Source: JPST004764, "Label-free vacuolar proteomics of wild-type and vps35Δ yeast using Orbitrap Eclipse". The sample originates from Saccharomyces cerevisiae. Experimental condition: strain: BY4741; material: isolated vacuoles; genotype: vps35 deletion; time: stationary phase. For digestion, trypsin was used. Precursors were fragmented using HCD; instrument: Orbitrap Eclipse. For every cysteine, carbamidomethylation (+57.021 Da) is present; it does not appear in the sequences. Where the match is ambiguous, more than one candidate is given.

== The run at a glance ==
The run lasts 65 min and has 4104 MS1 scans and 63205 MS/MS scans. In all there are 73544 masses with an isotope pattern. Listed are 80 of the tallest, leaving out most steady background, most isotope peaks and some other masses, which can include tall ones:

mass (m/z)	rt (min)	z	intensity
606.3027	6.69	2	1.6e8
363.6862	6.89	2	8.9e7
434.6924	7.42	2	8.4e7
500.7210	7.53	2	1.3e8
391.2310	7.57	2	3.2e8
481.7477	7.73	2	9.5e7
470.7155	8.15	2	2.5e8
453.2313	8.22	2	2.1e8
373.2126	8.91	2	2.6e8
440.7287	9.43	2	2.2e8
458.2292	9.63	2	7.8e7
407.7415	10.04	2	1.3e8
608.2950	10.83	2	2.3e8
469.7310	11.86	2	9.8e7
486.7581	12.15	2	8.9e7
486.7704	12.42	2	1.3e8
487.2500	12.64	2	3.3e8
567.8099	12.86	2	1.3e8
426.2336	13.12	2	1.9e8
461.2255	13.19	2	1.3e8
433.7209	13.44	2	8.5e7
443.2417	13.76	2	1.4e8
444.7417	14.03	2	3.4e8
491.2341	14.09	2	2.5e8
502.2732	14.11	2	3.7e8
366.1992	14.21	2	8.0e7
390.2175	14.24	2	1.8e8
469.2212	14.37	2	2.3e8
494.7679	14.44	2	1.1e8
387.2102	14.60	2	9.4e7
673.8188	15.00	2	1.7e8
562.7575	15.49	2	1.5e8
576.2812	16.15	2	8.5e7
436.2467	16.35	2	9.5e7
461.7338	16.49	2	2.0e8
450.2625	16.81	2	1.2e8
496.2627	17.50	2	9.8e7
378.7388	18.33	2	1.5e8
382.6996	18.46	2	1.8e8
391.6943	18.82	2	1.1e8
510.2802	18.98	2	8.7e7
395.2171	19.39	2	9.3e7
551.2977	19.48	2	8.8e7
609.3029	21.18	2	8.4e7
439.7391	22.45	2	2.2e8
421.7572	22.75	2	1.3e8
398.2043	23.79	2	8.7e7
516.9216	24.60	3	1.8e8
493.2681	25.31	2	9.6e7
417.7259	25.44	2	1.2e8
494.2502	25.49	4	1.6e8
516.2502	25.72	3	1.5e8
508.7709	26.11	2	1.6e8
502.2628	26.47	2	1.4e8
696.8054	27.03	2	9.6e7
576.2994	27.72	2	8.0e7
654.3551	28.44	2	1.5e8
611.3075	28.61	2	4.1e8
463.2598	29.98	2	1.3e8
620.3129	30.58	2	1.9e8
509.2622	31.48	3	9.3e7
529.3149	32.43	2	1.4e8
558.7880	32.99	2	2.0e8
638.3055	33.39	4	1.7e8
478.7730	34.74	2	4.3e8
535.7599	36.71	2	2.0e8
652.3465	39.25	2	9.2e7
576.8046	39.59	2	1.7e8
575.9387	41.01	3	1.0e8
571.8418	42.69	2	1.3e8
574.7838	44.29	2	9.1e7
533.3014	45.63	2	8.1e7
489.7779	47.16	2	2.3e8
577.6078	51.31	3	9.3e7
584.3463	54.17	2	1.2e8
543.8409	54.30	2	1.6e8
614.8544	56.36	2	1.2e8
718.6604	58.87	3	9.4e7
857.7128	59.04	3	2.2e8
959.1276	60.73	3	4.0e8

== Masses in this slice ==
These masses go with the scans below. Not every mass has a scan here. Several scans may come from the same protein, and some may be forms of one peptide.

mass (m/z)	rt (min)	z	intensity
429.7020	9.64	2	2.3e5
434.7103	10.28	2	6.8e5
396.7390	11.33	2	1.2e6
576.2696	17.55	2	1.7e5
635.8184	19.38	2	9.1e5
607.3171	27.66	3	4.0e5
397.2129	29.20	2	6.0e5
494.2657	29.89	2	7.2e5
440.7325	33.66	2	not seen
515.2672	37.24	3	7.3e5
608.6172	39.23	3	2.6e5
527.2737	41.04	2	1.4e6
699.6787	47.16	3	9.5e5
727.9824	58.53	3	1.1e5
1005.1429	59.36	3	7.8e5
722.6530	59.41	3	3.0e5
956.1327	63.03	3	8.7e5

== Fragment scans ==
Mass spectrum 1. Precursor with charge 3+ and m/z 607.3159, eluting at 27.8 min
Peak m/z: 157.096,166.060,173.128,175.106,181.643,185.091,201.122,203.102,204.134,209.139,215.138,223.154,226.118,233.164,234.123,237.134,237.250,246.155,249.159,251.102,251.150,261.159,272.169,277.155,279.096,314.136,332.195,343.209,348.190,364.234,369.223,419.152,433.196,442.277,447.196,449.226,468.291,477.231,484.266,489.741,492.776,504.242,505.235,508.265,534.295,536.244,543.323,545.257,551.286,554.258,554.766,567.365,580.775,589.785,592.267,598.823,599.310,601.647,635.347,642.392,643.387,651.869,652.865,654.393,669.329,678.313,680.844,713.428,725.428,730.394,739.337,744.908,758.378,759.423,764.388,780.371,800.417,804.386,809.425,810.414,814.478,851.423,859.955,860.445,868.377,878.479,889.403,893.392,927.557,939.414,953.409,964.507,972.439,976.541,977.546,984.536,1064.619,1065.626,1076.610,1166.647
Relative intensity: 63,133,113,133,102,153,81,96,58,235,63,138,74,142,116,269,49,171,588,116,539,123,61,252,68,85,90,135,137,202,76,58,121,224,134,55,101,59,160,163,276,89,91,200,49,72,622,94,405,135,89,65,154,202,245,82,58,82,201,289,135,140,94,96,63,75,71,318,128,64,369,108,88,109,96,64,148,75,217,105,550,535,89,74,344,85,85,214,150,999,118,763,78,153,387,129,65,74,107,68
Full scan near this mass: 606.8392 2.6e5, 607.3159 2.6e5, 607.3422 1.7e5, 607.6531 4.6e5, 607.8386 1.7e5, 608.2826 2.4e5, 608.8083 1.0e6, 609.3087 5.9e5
Ranking:
#1 TTEWHTHITAVTVAPR: 0.99
Peaks accounted for: 543.323 y5, 814.478 y8, 851.423 y15-NH3 2+, 713.428 y7, 642.392 y6, 442.277 y4, 809.425 y14 2+, 893.392 b7, 589.785 b10 2+, 580.775 b10-H2O 2+, 185.091 b2-H2O, 927.557 y9, 800.417 y14-H2O 2+, 651.869 y12 2+, 343.209 y3, 554.258 b9 2+, 447.196 b7 2+, 175.106 a2, 744.908 y13 2+, 203.102 b2, 545.257 b9-H2O 2+, 859.955 y15 2+, 314.136 b3-H2O, 601.647 prec-NH3 3+, 1065.626 y10 isotope, 680.844 b12-H2O 2+, 1064.619 y10, 272.169 y2

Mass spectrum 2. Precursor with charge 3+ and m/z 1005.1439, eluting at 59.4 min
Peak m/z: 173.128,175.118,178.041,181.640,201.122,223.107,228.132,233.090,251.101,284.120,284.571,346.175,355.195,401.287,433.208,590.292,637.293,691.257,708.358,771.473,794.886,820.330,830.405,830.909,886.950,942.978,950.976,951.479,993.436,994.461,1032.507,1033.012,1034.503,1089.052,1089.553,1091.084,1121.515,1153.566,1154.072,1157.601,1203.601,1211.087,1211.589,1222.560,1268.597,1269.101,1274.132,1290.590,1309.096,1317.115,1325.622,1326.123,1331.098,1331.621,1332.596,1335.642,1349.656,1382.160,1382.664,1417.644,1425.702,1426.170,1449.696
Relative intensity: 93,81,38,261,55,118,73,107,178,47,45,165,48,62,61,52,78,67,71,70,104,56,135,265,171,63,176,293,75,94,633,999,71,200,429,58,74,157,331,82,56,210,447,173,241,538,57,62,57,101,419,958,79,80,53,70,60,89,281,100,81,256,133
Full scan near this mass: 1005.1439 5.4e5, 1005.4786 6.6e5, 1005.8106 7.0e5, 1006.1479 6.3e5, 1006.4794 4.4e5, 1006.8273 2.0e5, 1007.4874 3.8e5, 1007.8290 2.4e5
Ranking:
#1 YSLNDDEIYQLACRDEQEQIELIR: 0.99
Peaks accounted for: 1033.012 y16 2+ isotope, 1326.123 y21 2+ isotope, 1032.507 y16 2+, 1269.101 y20 2+ isotope, 1211.589 y19 2+ isotope, 1089.553 y17 2+ isotope, 1325.622 y21 2+, 1154.072 y18 2+ isotope, 951.479 y15 2+ isotope, 1382.664 y22 2+ isotope, 830.909 y13 2+ isotope, 1268.597 y20 2+, 1211.087 y19 2+, 1089.052 y17 2+, 251.101 b2, 950.976 y15 2+, 886.950 y14 2+, 346.175 b3-H2O, 1153.566 y18 2+, 830.405 y13 2+, 223.107 a2, 233.090 b2-H2O, 794.886 y12 2+, 1317.115 y21-NH3 2+, 1382.160 y22 2+, 1157.601 y9, 175.118 y1, 993.436 b16 2+, 771.473 y6, 691.257 b6-NH3, 401.287 y3

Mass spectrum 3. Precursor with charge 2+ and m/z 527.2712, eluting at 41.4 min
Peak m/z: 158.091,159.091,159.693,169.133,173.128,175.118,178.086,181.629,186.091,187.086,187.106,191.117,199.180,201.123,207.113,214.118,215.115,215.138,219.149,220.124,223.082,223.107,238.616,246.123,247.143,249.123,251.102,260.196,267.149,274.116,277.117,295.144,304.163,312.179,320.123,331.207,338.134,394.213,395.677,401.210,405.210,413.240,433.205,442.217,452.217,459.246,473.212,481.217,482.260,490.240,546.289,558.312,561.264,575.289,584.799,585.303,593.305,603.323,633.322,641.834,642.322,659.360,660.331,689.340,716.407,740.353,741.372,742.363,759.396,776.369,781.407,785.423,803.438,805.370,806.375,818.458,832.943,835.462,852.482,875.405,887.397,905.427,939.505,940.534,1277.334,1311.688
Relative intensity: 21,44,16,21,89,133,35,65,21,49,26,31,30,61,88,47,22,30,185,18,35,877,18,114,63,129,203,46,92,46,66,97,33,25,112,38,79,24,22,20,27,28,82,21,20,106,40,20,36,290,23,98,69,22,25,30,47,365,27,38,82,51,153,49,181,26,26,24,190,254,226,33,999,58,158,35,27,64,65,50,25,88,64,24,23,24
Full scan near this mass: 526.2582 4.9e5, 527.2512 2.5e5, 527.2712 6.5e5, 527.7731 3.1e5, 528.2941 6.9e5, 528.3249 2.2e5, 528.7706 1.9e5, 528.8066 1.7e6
Ranking:
#1 SYSLIWER: 0.99
Peaks accounted for: 803.438 y6, 223.107 a2, 603.323 y4, 490.240 y3, 251.102 b2, 716.407 y5, 175.118 y1, 320.123 b3-H2O, 173.128 int(SL-CO), 433.205 b4-H2O, 338.134 b3, 201.123 int(SL), 159.091 imm W, 473.212 y3-NH3, 785.423 y6-H2O, 304.163 y2, 546.289 b5-H2O, 158.091 y1-NH3
Another precursor seems to contribute: FFVVDDVGR (2+, m/z 527.27): 295.144 b2, 331.207 y3, 394.213 b3, 561.264 y5, 660.331 y6, 759.396 y7

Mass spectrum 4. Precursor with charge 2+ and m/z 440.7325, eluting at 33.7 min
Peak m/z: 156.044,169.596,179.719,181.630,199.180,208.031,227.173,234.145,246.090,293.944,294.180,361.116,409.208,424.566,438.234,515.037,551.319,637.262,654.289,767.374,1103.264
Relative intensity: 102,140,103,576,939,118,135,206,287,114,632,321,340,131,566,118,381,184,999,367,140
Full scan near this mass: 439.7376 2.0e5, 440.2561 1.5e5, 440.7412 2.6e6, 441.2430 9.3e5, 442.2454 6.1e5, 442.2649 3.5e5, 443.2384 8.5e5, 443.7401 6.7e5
Ranking:
#1 LINMDFK: 0.98
Peaks accounted for: 654.289 y5, 199.180 a2, 294.180 y2, 767.374 y6, 409.208 y3, 361.116 int(NMD), 246.090 int(NM), 637.262 y5-NH3, 227.173 b2

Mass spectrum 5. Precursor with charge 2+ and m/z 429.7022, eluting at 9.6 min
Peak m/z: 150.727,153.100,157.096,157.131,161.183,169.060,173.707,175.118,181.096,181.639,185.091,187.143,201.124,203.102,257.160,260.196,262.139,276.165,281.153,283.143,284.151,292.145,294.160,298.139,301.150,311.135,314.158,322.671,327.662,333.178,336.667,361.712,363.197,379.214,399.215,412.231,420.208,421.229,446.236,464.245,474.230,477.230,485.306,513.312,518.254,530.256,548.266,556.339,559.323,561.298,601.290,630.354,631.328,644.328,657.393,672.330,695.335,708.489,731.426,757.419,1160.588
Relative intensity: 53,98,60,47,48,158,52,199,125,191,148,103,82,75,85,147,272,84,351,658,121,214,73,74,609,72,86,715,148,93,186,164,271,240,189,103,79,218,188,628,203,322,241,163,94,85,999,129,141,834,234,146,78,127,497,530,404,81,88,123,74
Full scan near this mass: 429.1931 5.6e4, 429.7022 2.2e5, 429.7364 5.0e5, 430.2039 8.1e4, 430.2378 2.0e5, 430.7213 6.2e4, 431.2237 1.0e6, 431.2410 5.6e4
Ranking:
#1 YFAGSADK: 0.99
Peaks accounted for: 548.266 y6, 283.143 a2, 695.335 y7, 477.230 y5, 262.139 y2, 333.178 y3, 530.256 y6-H2O, 420.208 y4, 311.135 b2

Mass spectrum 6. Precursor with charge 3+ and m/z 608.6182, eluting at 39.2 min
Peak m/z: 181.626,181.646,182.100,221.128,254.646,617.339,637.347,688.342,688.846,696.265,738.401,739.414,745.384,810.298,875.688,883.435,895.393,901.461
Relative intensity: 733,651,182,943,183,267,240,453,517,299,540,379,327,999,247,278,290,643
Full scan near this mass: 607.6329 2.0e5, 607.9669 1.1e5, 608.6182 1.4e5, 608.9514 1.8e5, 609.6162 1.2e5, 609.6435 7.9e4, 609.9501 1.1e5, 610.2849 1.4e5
Ranking:
#1 DGHAEGENIYTDYLVK: 0.90
Peaks accounted for: 810.298 b8, 901.461 y7, 738.401 y6, 637.347 y5

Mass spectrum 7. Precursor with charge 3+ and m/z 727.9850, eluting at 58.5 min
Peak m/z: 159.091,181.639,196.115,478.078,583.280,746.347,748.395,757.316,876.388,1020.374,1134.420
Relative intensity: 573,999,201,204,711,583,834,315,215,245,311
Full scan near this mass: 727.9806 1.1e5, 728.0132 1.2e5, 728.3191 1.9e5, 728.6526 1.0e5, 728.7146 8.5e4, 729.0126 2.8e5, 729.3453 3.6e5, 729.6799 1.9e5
Ranking:
#1 M[+15.9949]HATNWFDDWNPEALYR: 0.60
Peaks accounted for: 748.395 y6, 159.091 imm W, 757.316 b6, 1134.420 b9

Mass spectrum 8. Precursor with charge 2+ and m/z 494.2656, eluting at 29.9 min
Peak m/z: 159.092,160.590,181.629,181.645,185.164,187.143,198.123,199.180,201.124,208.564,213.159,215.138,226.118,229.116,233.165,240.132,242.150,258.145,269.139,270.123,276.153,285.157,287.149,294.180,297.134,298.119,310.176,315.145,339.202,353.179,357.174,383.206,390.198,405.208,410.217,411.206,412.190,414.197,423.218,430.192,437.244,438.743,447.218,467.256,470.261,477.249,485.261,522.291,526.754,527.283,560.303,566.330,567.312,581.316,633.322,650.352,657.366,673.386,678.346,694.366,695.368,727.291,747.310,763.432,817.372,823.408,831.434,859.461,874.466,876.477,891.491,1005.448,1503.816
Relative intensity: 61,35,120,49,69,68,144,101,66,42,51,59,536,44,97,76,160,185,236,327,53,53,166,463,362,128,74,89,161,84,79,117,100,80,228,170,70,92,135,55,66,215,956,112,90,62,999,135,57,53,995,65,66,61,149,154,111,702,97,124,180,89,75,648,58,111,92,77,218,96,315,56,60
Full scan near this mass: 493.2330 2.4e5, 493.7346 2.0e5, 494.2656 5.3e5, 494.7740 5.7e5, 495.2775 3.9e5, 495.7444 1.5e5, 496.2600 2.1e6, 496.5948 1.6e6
Ranking:
#1 QWILGNEK: 0.99
Peaks accounted for: 485.261 prec-H2O 2+, 560.303 y5, 447.218 y4, 673.386 y6, 297.134 b2-H2O, 410.217 b3-H2O, 258.145 y2-H2O, 411.206 b3-NH3, 287.149 a2, 298.119 b2-NH3, 694.366 b6-H2O, 823.408 b7-H2O, 390.198 y3, 414.197 int(LGNE), 315.145 b2, 859.461 y7, 581.316 b5-NH3, 159.092 imm W, 430.192 y4-NH3, 285.157 int(LGN), 276.153 y2

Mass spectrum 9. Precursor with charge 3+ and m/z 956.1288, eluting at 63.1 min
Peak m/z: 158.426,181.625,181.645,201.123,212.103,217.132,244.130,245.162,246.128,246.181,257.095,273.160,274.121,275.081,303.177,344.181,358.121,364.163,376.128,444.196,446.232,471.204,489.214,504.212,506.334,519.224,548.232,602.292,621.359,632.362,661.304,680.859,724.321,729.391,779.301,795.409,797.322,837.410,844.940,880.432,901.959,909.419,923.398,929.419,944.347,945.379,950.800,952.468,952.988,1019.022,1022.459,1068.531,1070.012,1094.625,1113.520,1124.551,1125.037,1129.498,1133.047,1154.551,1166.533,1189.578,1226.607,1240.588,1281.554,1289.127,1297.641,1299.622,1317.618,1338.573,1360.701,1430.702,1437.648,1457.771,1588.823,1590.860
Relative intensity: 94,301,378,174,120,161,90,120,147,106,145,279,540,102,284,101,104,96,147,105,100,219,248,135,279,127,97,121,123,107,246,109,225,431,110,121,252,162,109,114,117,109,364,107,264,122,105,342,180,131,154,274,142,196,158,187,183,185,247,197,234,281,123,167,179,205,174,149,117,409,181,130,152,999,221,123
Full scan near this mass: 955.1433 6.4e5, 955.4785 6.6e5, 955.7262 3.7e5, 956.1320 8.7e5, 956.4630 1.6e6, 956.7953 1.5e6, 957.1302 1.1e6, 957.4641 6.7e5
Ranking:
#1 LCNTLETMTDVMPHEVNFIDLFVK: 0.99
Peaks accounted for: 1457.771 y12, 274.121 b2, 729.391 y12 2+, 952.468 y16 2+, 1189.578 y20 2+, 506.334 y4, 1068.531 y18 2+, 489.214 b4, 1133.047 y19 2+, 1588.823 y13, 471.204 b4-H2O, 1094.625 y9, 1124.551 y19-NH3 2+, 1360.701 y11, 376.128 int(CNT), 246.128 a2, 621.359 y5, 602.292 b5, 901.959 y15 2+, 680.859 y11 2+, 246.181 y2, 344.181 int(TLE), 364.163 int(PHE)
Another precursor seems to contribute: EGSTPTAGILMTTGIVGDGSVFDWGDQR (3+, m/z 956.46): 303.177 y2, 661.304 y5, 923.398 y7, 1022.459 y8, 1281.554 y11, 1338.573 y12

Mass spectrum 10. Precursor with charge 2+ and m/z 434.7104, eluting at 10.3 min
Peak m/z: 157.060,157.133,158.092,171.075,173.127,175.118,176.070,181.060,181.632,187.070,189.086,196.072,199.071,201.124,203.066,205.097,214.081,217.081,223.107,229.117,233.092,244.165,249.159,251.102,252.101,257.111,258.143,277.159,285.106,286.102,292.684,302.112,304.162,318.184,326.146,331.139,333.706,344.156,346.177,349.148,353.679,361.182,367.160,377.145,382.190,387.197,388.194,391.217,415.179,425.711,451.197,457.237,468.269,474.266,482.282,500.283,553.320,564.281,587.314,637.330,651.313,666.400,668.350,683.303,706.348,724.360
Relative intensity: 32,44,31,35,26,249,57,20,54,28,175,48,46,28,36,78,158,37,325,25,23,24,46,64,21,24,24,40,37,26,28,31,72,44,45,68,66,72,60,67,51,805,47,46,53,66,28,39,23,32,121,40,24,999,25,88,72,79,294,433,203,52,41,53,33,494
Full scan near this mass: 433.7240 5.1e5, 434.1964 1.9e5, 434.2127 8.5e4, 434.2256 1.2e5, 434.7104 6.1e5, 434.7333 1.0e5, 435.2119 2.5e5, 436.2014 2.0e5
Ranking:
#1 GSSYIGER: 0.99
Peaks accounted for: 474.266 y4, 361.182 y3, 724.360 y6, 637.330 y5, 223.107 int(SY-CO), 175.118 y1, 214.081 b3-H2O, 344.156 y3-NH3, 304.162 y2, 251.102 int(SY), 353.679 y6-H2O 2+, 377.145 b4-H2O, 457.237 y4-NH3, 706.348 y6-H2O, 158.092 y1-NH3, 187.070 int(GE), 233.092 int(SY-H2O)

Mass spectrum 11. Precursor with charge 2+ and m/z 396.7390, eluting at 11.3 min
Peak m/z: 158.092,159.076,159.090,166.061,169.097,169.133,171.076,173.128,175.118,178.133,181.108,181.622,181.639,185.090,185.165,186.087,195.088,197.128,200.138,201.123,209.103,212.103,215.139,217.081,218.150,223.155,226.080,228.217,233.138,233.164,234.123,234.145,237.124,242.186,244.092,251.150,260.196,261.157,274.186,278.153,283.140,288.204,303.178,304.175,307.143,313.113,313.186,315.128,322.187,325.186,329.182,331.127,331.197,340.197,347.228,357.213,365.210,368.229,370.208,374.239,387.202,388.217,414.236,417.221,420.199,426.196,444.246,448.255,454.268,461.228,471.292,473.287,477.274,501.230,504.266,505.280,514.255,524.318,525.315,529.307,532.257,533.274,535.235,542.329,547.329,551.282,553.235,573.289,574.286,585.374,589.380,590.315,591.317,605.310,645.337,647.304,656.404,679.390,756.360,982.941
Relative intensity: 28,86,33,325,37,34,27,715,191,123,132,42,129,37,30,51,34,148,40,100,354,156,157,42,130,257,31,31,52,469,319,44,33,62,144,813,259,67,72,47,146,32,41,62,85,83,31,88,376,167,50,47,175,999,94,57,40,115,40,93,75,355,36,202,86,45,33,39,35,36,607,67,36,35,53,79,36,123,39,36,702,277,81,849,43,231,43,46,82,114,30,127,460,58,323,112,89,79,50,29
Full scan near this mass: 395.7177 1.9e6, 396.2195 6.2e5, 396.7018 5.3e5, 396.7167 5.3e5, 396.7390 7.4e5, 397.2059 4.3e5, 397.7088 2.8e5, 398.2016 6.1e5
Ranking:
#1 LHAPNLK: 0.99
Peaks accounted for: 340.197 y6 2+, 542.329 y5, 251.150 b2, 471.292 y4, 322.187 b3, 260.196 y2, 223.155 a2, 325.186 int(PNL), 283.140 int(APN), 374.239 y3, 420.199 int(HAPN), 679.390 y6, 304.175 b3-H2O, 242.186 y2-H2O, 357.213 y3-NH3, 233.138 b2-H2O, 454.268 y4-NH3

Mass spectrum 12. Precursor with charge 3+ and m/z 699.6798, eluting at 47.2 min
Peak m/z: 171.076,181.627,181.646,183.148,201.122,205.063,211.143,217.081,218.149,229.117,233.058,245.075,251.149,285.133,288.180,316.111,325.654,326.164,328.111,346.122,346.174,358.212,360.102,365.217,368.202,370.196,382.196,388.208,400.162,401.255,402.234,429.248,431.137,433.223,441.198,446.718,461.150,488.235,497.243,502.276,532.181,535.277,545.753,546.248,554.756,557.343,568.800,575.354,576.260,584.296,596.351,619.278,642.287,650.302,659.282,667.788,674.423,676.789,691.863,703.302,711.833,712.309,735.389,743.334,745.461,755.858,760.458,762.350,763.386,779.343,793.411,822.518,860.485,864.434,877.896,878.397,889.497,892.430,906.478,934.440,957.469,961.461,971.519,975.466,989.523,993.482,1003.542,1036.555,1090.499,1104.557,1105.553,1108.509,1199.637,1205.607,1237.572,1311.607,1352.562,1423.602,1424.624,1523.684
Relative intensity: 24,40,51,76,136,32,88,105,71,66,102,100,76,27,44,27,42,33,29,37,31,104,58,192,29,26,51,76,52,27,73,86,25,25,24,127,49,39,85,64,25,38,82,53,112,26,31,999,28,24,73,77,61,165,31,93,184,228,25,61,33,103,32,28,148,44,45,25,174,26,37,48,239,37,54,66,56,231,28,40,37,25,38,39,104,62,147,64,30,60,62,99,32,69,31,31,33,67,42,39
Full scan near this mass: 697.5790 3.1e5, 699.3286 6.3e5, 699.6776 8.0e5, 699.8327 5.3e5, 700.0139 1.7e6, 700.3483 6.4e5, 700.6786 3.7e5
Ranking:
#1 LHHFDLETDEDAVPIFAK: 0.99
Peaks accounted for: 575.354 y5, 860.485 y8, 892.430 b7, 676.789 b11 2+, 365.217 y3, 674.423 y6, 763.386 b6, 650.302 b5, 745.461 y7, 201.122 y2-NH3, 446.718 b7 2+, 554.756 b9 2+, 217.081 int(TD), 989.523 y9, 358.212 int(PIF), 712.309 b12 2+, 245.075 int(DE), 1108.509 b9, 667.788 b11-H2O 2+, 211.143 int(PI), 429.248 int(PIFA), 497.243 b8 2+, 545.753 b9-H2O 2+, 619.278 b10 2+, 183.148 int(PI-CO), 388.208 b3, 251.149 b2, 218.149 y2, 1205.607 y11, 1423.602 b12, 229.117 int(DL), 993.482 b8, 1105.553 y10 isotope, 703.302 b12-H2O 2+, 1104.557 y10, 360.102 int(DED), 400.162 int(HFD), 382.196 b6 2+, 461.150 int(TDED), 288.180 y5 2+, 325.654 b5 2+, 488.235 b8-H2O 2+, 975.466 b8-H2O, 535.277 b4, 971.519 y9-H2O, 864.434 a7, 346.122 int(ETD), 1352.562 b11, 735.389 a6, 1090.499 b9-H2O, 328.111 int(ETD-H2O), 285.133 int(HF), 316.111 int(EDA), 370.196 b3-H2O, 431.137 int(DEDA)

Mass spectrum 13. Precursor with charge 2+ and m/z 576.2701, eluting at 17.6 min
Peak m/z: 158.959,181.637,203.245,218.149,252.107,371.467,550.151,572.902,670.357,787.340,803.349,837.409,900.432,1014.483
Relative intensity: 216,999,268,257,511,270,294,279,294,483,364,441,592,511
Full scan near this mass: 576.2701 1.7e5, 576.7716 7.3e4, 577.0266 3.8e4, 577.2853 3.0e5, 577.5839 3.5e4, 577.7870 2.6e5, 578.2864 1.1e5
Ranking:
#1 HNISGYMMAK: 0.99
Peaks accounted for: 900.432 y8, 252.107 b2, 1014.483 y9, 787.340 y7, 803.349 b7, 218.149 y2

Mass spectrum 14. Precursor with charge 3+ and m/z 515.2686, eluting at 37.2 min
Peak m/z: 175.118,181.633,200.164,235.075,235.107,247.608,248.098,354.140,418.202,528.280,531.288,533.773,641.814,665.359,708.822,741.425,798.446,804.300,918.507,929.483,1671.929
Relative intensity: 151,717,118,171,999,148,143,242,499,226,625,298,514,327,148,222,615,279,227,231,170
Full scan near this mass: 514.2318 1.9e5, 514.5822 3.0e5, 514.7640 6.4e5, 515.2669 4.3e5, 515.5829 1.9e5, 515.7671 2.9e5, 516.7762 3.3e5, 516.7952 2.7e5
Ranking: unidentified
A peptide near this m/z would explain some peaks: DFSEHMGPILQDR (3+, m/z 515.58): 175.118 y1, 418.202 y3, 531.288 y4, 741.425 y6, 798.446 y7, 804.300 b7, 929.483 y8

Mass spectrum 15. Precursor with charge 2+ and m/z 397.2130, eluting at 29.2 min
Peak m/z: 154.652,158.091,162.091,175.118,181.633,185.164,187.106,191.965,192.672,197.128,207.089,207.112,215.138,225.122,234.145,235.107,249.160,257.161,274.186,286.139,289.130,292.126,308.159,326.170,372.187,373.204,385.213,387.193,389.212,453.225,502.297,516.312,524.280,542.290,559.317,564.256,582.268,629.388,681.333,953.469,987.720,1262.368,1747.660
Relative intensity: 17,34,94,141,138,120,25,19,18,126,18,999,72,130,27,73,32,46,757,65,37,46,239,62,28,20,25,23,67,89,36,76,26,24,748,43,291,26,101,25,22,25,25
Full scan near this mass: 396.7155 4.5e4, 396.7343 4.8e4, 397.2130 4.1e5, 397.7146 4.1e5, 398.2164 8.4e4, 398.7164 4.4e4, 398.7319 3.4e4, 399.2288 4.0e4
Ranking:
#1 SFGLDVR: 0.99
Peaks accounted for: 207.112 a2, 274.186 y2, 559.317 y5, 175.118 y1, 235.107 b2, 389.212 y3, 286.139 int(GLD), 257.161 y2-NH3, 292.126 b3, 502.297 y4, 158.091 y1-NH3, 372.187 y3-NH3, 542.290 y5-NH3

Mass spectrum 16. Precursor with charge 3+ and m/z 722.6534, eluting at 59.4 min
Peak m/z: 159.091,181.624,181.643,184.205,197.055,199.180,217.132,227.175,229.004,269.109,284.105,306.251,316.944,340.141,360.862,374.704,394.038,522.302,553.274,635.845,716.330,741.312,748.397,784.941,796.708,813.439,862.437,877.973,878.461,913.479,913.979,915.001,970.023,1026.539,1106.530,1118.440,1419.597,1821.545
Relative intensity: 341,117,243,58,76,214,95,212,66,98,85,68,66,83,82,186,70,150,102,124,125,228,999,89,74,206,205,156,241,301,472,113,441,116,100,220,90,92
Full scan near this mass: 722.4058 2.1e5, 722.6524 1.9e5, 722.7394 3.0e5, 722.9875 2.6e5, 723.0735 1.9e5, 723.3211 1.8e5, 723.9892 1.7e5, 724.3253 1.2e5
Ranking:
#1 MHATNWFDDWNPEALYR: 0.90
Peaks accounted for: 748.397 y6, 159.091 imm W, 741.312 b6, 1118.440 b9, 862.437 y7, 374.704 y6 2+, 522.302 y4, 269.109 b2, 340.141 b3

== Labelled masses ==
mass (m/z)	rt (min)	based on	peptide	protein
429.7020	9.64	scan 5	YFAGSADK	ALD2
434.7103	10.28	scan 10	GSSYIGER	YGR266W
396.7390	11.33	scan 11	LHAPNLK	YGR266W
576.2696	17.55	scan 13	HNISGYMMAK	NAT3
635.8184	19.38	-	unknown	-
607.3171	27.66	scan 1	TTEWHTHITAVTVAPR	NAT3
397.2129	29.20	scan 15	SFGLDVR	PNG1
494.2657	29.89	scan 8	QWILGNEK	YGR266W
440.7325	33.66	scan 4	LINMDFK	YGR266W
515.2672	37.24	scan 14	unknown	-
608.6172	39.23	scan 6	DGHAEGENIYTDYLVK	PNG1
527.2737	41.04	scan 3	SYSLIWER	YGR266W
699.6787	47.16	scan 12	LHHFDLETDEDAVPIFAK	YGR266W
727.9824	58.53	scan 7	M[+15.9949]HATNWFDDWNPEALYR (uncertain)	YGR266W, if the peptide is right
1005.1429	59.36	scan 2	YSLNDDEIYQLACRDEQEQIELIR	PNG1
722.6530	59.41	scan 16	MHATNWFDDWNPEALYR	YGR266W
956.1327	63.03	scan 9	LCNTLETMTDVMPHEVNFIDLFVK	NAT3

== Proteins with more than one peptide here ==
- Scans 1, 9 and 13: 3 peptides of N-terminal acetyltransferase B complex catalytic subunit NAT3 (NAT3, Q06504). These scans cover residues 57-66, 71-86 and 96-119 of its 195 residues.
- Scans 2, 6 and 15: 3 peptides of Peptide-N(4)-(N-acetyl-beta-glucosaminyl)asparagine amidase (PNG1, Q02890). These scans cover residues 95-110, 204-210 and 302-325 of its 363 residues.
- Scans 3, 4, 8, 10, 11, 12 and 16: 7 peptides of Uncharacterized protein YGR266W (YGR266W, P53326). These scans cover residues 1-17, 45-51, 203-209, 334-349, 382-389 and 563-580 of its 701 residues. Scan 7 may belong here too.